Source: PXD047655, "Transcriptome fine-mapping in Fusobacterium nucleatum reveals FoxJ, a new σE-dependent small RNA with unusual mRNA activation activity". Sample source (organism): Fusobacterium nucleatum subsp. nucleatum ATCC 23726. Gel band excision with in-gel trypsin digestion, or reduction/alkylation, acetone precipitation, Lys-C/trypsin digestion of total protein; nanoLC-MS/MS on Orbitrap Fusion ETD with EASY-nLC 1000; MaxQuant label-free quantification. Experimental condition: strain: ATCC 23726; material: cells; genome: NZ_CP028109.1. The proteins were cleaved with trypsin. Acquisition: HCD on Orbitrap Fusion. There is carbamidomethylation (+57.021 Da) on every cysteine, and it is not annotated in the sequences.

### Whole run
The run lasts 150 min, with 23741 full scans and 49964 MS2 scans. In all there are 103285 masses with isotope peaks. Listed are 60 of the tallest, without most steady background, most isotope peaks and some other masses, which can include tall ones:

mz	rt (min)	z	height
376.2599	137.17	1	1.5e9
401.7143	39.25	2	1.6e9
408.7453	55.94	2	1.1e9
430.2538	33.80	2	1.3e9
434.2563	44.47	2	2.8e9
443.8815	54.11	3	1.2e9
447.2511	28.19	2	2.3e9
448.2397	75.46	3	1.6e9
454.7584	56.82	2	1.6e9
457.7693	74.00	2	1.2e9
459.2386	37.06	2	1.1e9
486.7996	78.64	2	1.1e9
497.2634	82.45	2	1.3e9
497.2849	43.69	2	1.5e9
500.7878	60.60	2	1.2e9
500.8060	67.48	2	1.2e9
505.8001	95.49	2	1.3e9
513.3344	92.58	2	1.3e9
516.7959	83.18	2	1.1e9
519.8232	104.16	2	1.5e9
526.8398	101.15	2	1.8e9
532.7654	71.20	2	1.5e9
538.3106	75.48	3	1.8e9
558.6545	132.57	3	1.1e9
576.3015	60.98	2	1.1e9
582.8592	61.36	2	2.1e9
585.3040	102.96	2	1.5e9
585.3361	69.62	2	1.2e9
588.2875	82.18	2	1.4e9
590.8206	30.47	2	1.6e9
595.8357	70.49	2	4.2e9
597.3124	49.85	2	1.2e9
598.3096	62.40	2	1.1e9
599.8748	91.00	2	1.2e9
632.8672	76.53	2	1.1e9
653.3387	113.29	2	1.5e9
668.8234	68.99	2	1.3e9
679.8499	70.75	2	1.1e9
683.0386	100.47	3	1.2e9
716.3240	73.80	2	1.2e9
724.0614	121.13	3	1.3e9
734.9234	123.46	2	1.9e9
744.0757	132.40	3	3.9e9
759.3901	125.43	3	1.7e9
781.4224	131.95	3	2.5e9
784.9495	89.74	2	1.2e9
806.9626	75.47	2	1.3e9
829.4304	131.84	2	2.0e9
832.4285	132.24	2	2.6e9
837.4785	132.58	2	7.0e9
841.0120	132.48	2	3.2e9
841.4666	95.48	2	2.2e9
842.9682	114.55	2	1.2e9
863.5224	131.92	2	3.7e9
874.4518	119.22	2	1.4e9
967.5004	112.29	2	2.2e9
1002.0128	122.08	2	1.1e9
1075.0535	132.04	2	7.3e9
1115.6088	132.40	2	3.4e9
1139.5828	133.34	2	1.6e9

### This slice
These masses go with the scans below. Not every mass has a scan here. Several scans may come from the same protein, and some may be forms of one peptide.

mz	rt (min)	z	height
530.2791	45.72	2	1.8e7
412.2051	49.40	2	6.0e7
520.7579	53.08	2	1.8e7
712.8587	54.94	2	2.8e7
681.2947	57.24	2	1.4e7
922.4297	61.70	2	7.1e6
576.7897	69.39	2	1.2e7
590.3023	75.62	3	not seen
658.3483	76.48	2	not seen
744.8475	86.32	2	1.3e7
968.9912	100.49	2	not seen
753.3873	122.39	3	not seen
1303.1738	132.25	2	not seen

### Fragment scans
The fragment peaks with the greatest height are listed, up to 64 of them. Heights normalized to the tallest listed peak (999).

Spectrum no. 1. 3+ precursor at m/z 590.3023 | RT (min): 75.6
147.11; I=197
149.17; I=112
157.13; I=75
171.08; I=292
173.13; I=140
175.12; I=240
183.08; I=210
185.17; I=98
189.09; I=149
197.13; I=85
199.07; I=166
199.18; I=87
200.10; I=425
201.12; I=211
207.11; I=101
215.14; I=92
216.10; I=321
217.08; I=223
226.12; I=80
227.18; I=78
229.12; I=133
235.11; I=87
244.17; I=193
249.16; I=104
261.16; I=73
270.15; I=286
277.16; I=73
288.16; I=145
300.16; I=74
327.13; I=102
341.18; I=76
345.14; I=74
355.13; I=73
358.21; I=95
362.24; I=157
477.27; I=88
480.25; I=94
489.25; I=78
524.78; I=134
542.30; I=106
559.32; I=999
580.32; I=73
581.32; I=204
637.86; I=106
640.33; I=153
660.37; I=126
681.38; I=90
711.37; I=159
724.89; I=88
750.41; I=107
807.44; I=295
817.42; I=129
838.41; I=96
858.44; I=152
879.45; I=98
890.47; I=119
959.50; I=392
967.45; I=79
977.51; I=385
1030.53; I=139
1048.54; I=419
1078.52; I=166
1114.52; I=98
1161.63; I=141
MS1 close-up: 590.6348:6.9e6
Top hit: NKIDAIFEEEYNKR, 90%
Fragment matches:
  175.12 y1
  226.12 b2-17
  542.30 b5
  580.32 y4
  838.41 y6
  967.45 y7
  1114.52 y8
Probably mixed in: TDLYAQGYFAYDSKK, charge 3, m/z 590.62; its peaks: y1 147.11, b2 217.08, y3 362.24, y4 477.27, y5 640.33, y6 711.37, y7 858.44, y9 1078.52

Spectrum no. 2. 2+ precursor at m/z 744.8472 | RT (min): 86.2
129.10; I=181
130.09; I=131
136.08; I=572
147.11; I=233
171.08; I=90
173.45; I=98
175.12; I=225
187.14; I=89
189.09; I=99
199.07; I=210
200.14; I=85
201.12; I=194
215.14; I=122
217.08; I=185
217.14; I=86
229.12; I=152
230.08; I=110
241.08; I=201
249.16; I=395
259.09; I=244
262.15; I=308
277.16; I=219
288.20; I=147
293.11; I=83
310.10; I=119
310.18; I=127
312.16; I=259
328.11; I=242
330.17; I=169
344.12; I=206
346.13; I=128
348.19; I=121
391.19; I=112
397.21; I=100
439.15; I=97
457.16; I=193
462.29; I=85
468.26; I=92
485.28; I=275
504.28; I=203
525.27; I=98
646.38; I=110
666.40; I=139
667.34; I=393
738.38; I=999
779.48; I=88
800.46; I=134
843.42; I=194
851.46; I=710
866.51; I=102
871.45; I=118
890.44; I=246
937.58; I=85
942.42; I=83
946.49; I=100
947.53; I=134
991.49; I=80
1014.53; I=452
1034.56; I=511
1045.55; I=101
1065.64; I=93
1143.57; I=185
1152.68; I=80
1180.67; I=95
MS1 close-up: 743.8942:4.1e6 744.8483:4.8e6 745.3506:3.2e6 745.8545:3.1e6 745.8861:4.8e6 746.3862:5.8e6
Top hit: ESEEYIAYLESR, 99%
Fragment matches:
  136.08 immonium Y
  175.12 y1
  189.09 a2
  199.07 b2-18
  217.08 b2
  241.08 internal EE-18
  249.16 internal YI-28
  259.09 internal EE
  262.15 y2
  277.16 internal YI
  293.11 internal EY
  312.16 internal LES-18
  328.11 b3-18
  330.17 internal LES
  346.13 b3
  348.19 internal YIA
  391.19 y3
  457.16 b4-18
  504.28 y4
  667.34 y5
  738.38 y6
  851.46 y7
  1014.53 y8
  1143.57 y9

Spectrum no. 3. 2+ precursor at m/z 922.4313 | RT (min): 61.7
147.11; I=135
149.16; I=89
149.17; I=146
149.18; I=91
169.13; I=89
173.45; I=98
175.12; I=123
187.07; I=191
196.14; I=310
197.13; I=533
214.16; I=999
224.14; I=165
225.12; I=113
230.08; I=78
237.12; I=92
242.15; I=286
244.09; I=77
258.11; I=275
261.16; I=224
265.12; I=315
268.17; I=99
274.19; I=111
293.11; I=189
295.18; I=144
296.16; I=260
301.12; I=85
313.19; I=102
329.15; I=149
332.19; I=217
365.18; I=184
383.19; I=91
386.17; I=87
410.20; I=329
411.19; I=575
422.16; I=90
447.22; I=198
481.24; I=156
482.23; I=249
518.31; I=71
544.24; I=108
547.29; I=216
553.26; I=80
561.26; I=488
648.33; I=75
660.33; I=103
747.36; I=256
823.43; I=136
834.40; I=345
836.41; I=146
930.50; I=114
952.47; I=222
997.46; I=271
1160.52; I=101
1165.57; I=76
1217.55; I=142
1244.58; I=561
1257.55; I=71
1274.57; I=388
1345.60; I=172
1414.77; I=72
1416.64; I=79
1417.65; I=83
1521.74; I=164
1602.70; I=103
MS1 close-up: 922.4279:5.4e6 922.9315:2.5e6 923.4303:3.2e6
Top hit: QIADAAGGYYSSVNDANK, 99%
Fragment matches:
  147.11 y1
  187.07 internal AD
  214.16 a2
  224.14 b2-18
  225.12 b2-17
  230.08 internal ND
  242.15 b2
  258.11 internal ADA
  261.16 y2
  295.18 b3-18
  296.16 b3-17
  301.12 internal NDA
  313.19 b3
  329.15 internal VND
  332.19 y3
  410.20 b4-18
  411.19 b4-17
  447.22 y4
  481.24 b5-18
  482.23 b5-17
  544.24 y5-17
  553.26 b6-17
  561.26 y5
  660.33 y6
  747.36 y7
  834.40 y8
  997.46 y9
  1160.52 y10
  1217.55 y11
  1257.55 y12-17
  1274.57 y12
  1345.60 y13
  1416.64 y14
  1417.65 y14 13C
  1602.70 y16

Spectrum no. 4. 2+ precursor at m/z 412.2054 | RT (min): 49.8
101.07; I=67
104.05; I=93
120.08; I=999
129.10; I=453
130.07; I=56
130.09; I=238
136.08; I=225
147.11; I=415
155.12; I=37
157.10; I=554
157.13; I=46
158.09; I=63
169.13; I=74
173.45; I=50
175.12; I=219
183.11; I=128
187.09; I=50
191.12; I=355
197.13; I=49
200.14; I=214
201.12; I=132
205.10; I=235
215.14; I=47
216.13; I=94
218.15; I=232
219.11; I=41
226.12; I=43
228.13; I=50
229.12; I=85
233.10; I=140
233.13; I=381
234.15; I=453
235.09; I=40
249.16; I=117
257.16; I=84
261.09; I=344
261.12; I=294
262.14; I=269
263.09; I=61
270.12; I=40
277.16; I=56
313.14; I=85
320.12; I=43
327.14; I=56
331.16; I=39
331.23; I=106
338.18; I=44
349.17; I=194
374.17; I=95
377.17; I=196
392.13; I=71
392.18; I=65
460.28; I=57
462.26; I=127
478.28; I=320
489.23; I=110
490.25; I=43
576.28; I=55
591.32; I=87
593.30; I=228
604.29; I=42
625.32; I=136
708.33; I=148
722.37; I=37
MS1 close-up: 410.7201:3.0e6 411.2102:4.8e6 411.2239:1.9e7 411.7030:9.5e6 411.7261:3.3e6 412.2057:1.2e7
Top hit: TMMEIAK, 99%
Fragment matches:
  104.05 immonium M
  129.10 y1-18
  130.09 y1-17
  147.11 y1
  200.14 y2-18
  201.12 y2-17
  205.10 a2
  218.15 y2
  233.10 b2
  331.23 y3
  460.28 y4
  591.32 y5

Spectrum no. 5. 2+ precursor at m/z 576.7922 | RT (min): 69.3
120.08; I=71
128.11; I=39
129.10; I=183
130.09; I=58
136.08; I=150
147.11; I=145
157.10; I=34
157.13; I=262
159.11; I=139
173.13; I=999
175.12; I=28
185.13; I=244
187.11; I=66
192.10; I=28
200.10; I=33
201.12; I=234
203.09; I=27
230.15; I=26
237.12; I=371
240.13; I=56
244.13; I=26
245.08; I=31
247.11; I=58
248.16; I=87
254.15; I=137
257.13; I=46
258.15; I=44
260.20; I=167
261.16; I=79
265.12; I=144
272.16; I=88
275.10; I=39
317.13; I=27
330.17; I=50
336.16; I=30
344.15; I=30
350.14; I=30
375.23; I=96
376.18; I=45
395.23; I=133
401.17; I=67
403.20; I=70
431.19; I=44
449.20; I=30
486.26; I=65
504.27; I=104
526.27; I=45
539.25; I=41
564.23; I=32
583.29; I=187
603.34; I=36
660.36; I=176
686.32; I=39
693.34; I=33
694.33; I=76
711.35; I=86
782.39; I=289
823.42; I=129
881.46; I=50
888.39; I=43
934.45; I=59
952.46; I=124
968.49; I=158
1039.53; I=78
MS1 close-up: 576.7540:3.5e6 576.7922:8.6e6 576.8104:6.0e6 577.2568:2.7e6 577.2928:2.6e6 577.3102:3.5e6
Top hit: SIEYGVEDLK, 99%
Fragment matches:
  129.10 y1-18
  130.09 y1-17
  136.08 immonium Y
  147.11 y1
  173.13 a2
  201.12 b2
  260.20 y2
  330.17 b3
  344.15 internal VED
  350.14 internal EYG
  375.23 y3
  401.17 internal GVED
  449.20 internal EYGV
  486.26 y4-18
  504.27 y4
  603.34 y5
  660.36 y6
  823.42 y7
  934.45 y8-18
  952.46 y8
Probably mixed in: IASVAQGMFTK, charge 2, m/z 576.81; its peaks: b2 185.13, y2 248.16, b3 272.16, y3 395.23, y4 526.27, y5 583.29, y6 711.35, y7 782.39, y8 881.46, y9 968.49, y10 1039.53

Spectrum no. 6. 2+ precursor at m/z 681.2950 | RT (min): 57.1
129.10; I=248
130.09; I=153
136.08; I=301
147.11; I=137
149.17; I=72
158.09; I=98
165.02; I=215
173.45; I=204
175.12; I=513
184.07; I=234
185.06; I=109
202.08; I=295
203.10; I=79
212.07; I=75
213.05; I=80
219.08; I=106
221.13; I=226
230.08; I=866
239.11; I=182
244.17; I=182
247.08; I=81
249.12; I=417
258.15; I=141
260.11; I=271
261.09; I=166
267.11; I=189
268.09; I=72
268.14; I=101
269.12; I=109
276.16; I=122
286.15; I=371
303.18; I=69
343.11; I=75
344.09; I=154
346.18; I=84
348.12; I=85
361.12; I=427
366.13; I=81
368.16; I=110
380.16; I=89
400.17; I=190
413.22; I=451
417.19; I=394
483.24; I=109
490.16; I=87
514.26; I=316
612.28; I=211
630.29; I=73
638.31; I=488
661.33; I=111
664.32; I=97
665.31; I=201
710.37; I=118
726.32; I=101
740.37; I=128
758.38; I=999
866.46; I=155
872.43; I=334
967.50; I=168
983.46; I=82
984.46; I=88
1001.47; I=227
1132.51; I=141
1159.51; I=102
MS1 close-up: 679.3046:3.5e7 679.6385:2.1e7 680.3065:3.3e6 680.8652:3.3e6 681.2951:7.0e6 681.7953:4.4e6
Top hit: NDMENPFTHEK, 99%
Fragment matches:
  129.10 y1-18
  130.09 y1-17
  147.11 y1
  202.08 a2
  212.07 b2-18
  213.05 b2-17
  219.08 internal DM-28
  221.13 internal FT-28
  230.08 b2
  239.11 internal TH
  247.08 internal DM
  249.12 internal FT
  258.15 y2-18
  261.09 internal ME
  267.11 internal HE
  276.16 y2
  343.11 b3-18
  344.09 b3-17
  346.18 internal PFT
  361.12 b3
  368.16 internal THE
  413.22 y3
  483.24 internal PFTH
  490.16 b4
  514.26 y4
  612.28 internal PFTHE
  661.33 y5
  740.37 y6-18
  758.38 y6
  872.43 y7
  983.46 y8-18
  984.46 y8-18 13C
  1001.47 y8
  1132.51 y9

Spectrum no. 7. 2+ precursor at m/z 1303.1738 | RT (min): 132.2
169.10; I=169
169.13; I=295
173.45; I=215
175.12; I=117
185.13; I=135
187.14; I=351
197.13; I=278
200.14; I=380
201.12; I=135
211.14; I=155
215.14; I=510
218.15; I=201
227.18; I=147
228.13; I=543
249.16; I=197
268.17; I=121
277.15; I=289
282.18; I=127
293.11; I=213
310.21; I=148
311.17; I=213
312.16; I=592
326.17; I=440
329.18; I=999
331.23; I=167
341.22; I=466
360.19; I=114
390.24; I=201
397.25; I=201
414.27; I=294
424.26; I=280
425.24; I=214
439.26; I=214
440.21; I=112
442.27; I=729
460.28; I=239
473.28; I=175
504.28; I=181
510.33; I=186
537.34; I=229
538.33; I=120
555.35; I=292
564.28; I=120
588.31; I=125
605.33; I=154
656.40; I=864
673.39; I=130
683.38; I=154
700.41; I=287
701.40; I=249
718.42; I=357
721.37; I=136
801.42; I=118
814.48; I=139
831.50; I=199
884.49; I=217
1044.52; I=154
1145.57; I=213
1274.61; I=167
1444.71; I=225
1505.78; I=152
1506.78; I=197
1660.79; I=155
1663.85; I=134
Top hit: TLNILYIITDGIETCGGNPVEIAK picked at isotope +1, 90%
Fragment matches:
  185.13 internal IA
  187.14 a2
  197.13 b2-18
  200.14 y2-18
  201.12 y2-17
  215.14 b2
  218.15 y2
  227.18 internal IL
  228.13 internal LN
  249.16 internal LY-28
  277.15 internal LY
  311.17 b3-18
  312.16 b3-17
  326.17 internal PVE
  329.18 b3
  331.23 y3
  341.22 internal LNI
  390.24 internal ILY
  414.27 a4
  424.26 b4-18
  425.24 b4-17
  439.26 internal PVEI
  440.21 internal NPVE
  442.27 b4
  460.28 y4
  504.28 internal NILY
  537.34 b5-18
  538.33 b5-17
  555.35 b5
  656.40 y6
  700.41 b6-18
  718.42 b6
  814.48 b7-17
  831.50 b7
  884.49 y9
  1044.52 y10
  1145.57 y11
  1274.61 y12
  1444.71 y14
  1660.79 y16

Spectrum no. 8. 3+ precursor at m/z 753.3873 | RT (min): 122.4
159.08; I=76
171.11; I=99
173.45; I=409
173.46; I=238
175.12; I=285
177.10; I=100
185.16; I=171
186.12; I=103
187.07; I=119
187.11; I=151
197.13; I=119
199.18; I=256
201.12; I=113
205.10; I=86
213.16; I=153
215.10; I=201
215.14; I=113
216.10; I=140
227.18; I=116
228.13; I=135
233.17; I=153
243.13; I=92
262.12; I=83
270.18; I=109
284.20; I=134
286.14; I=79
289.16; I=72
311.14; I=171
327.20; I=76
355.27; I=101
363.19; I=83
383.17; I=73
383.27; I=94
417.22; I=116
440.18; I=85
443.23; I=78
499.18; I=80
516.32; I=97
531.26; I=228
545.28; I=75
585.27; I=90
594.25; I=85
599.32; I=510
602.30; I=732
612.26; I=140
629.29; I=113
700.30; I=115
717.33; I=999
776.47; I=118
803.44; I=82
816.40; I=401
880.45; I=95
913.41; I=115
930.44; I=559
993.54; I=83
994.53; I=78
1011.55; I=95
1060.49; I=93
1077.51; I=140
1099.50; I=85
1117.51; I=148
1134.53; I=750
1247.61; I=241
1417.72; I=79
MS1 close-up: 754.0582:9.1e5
Top hit: GENTNIVLGIIGFNVDANQNR, 99%
Fragment matches:
  159.08 a2
  171.11 internal LG
  175.12 y1
  177.10 internal GF-28
  185.16 internal IV-28
  187.07 b2
  187.11 internal VD-28
  199.18 internal II-28
  205.10 internal GF
  213.16 internal IV
  215.10 internal VD
  216.10 internal NT
  227.18 internal II
  228.13 internal NI
  262.12 internal FN
  270.18 internal VLG
  284.20 internal LGI
  286.14 internal VDA
  289.16 y2
  327.20 internal NIV
  383.27 internal IVLG
  417.22 y3
  443.23 internal NTNI
  499.18 b5-17
  531.26 y4
  585.27 y5-17
  602.30 y5
  612.26 b6-17
  629.29 b6
  700.30 y6-17
  717.33 y6
  816.40 y7
  880.45 b9-18
  913.41 y8-17
  930.44 y8
  993.54 b10-18
  994.53 b10-17
  1011.55 b10
  1060.49 y9-17
  1077.51 y9
  1117.51 y10-17
  1134.53 y10
  1247.61 y11
  1417.72 y13

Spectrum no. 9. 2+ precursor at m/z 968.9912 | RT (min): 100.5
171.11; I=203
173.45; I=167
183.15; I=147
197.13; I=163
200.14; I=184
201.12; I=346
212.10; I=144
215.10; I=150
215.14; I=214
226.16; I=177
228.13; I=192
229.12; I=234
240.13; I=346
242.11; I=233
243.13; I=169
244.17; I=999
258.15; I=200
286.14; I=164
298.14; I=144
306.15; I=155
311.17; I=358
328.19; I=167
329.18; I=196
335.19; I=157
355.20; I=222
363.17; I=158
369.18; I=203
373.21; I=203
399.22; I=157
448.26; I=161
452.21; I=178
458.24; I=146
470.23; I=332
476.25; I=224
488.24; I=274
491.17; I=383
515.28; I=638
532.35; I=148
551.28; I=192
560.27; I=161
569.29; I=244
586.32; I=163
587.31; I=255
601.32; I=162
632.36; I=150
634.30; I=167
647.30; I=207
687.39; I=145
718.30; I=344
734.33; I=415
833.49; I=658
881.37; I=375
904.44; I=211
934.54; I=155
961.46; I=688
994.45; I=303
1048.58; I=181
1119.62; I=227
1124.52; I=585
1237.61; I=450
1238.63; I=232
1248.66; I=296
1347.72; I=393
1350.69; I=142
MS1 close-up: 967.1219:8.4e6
Top hit: VDLSTAILYGGISSSNDPK, 90%
Fragment matches:
  215.10 b2
  226.16 y2-18
  228.13 internal GGI
  240.13 internal GIS-18
  244.17 y2
  258.15 internal GIS
  328.19 b3
  373.21 internal LSTA
  560.27 y5
  569.29 b6-18
  587.31 b6
  647.30 y6
  734.33 y7
  904.44 y9
  961.46 y10
  1124.52 y11
  1237.61 y12
  1350.69 y13

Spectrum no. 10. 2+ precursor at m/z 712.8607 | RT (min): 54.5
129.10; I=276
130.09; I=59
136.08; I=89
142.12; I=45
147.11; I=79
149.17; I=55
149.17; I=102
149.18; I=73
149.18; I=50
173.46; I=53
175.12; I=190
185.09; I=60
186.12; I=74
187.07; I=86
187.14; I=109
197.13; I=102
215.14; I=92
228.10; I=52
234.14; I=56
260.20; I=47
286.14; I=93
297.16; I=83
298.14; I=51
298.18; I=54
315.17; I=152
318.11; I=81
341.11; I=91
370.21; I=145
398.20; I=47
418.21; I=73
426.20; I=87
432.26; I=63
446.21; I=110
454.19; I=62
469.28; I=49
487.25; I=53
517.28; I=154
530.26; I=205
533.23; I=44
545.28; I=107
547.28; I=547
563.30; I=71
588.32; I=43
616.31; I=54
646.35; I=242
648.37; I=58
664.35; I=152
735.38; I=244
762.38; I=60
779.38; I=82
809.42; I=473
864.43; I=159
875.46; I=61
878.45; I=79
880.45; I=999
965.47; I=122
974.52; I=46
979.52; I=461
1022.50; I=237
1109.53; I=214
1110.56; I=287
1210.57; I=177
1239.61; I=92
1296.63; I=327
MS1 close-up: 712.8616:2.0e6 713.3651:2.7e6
Top hit: KGEMVAYVPSTSR, 90%
Fragment matches:
  136.08 immonium Y
  175.12 y1
  185.09 internal PS
  186.12 b2
  187.07 internal GE
  197.13 internal VP
  286.14 internal PST
  297.16 b3-18
  298.14 b3-17
  315.17 b3
  318.11 internal GEM
  446.21 b4
  517.28 a5
  530.26 y5-17
  545.28 b5
  547.28 y5
  588.32 a6
  616.31 b6
  646.35 y6
  779.38 b7
  809.42 y7
  878.45 b8
  880.45 y8
  979.52 y9
  1110.56 y10
  1239.61 y11
  1296.63 y12

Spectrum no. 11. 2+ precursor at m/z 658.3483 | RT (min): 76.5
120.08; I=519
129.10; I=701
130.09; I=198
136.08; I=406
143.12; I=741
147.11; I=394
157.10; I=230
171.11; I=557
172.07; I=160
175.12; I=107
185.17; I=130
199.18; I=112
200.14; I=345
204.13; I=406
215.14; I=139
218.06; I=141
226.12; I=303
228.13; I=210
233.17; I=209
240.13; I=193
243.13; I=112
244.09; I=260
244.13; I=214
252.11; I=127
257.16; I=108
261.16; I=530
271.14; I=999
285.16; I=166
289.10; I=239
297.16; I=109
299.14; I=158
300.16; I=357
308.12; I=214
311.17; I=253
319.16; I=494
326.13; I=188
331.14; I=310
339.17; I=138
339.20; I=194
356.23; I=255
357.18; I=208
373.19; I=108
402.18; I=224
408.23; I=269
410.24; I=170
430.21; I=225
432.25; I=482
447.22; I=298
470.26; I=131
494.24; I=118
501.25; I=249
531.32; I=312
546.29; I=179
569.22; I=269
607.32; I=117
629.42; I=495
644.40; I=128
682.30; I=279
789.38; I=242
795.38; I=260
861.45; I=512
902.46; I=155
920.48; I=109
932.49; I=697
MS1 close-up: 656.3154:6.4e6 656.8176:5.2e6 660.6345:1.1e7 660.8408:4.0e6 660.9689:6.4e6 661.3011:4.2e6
Top hit: GMHNEILIFNK, 99%
Fragment matches:
  120.08 immonium F
  129.10 y1-18
  130.09 y1-17
  147.11 y1
  244.13 y2-17
  261.16 y2
  308.12 b3-18
  326.13 b3
  408.23 y3
  569.22 b5
  682.30 b6
  795.38 b7
Probably mixed in: VGNIAGCIVIDGK, charge 2, m/z 658.36; its peaks: b2 157.10, y2 204.13, b3 271.14, y3 319.16, y4 432.25, y5 531.32, y6 644.40, y8 861.45, y9 932.49

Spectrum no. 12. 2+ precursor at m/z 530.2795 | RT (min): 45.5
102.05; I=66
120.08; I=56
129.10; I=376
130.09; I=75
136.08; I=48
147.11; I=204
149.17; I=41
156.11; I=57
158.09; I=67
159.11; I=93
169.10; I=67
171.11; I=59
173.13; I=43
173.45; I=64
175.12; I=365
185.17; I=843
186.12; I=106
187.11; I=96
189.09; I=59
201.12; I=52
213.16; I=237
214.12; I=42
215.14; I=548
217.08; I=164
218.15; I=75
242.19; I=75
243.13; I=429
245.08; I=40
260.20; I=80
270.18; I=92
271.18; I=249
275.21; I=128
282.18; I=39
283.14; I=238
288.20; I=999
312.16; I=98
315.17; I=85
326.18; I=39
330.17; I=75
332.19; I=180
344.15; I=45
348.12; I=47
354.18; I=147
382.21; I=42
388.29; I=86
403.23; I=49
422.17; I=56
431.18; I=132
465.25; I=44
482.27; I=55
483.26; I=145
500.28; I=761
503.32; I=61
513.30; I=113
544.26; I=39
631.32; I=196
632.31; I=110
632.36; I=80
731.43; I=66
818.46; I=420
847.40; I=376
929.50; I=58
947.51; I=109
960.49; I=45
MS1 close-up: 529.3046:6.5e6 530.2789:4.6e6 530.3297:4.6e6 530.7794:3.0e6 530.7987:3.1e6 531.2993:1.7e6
Top hit: VLSEMPANAK, 99%
Fragment matches:
  102.05 immonium E
  129.10 y1-18
  130.09 y1-17
  147.11 y1
  185.17 a2
  201.12 y2-17
  213.16 b2
  218.15 y2
  282.18 b3-18
  283.14 internal PAN
  315.17 y3-17
  332.19 y3
  348.12 internal SEM
  354.18 internal PANA
  403.23 y4
  483.26 y5-17
  500.28 y5
  631.32 y6
  847.40 y8
  960.49 y9
Probably mixed in: LESVEDLKK, charge 2, m/z 530.80; its peaks: b2 243.13, y2 275.21, b3 330.17, y3 388.29, y4 503.32, y5 632.36, y6 731.43, y7 818.46, y8 947.51

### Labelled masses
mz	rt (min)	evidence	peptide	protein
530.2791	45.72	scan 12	VLSEMPANAK	von Willebrand factor type A domain protein (D5RAI5)
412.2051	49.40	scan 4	TMMEIAK	von Willebrand factor type A domain protein (D5RAI5)
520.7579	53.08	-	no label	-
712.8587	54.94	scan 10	KGEMVAYVPSTSR	von Willebrand factor type A domain protein (D5RAI5)
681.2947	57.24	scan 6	NDMENPFTHEK	von Willebrand factor type A domain protein (D5RAI5)
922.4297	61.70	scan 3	QIADAAGGYYSSVNDANK	von Willebrand factor type A domain protein (D5RAI5)
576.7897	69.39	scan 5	SIEYGVEDLK	von Willebrand factor type A domain protein (D5RAI5)
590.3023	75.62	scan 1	NKIDAIFEEEYNKR	von Willebrand factor type A domain protein (D5RAI5)
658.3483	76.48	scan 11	GMHNEILIFNK	von Willebrand factor type A domain protein (D5RAI5)
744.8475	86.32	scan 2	ESEEYIAYLESR	von Willebrand factor type A domain protein (D5RAI5)
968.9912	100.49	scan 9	VDLSTAILYGGISSSNDPK	von Willebrand factor type A domain protein (D5RAI5)
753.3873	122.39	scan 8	GENTNIVLGIIGFNVDANQNR	von Willebrand factor type A domain protein (D5RAI5)
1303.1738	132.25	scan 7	TLNILYIITDGIETCGGNPVEIAK picked at isotope +1	von Willebrand factor type A domain protein (D5RAI5)

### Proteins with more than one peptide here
- Scans 1, 2, 3, 4, 5, 6, 7, 8, 9, 10, 11 and 12: 12 peptides of von Willebrand factor type A domain protein (HMPREF0397_0220, D5RAI5). These scans cover residues 160-170, 197-203, 209-218, 274-283, 290-313, 317-337, 341-358, 389-399, 411-429, 453-466 and 469-493 of its 530 residues.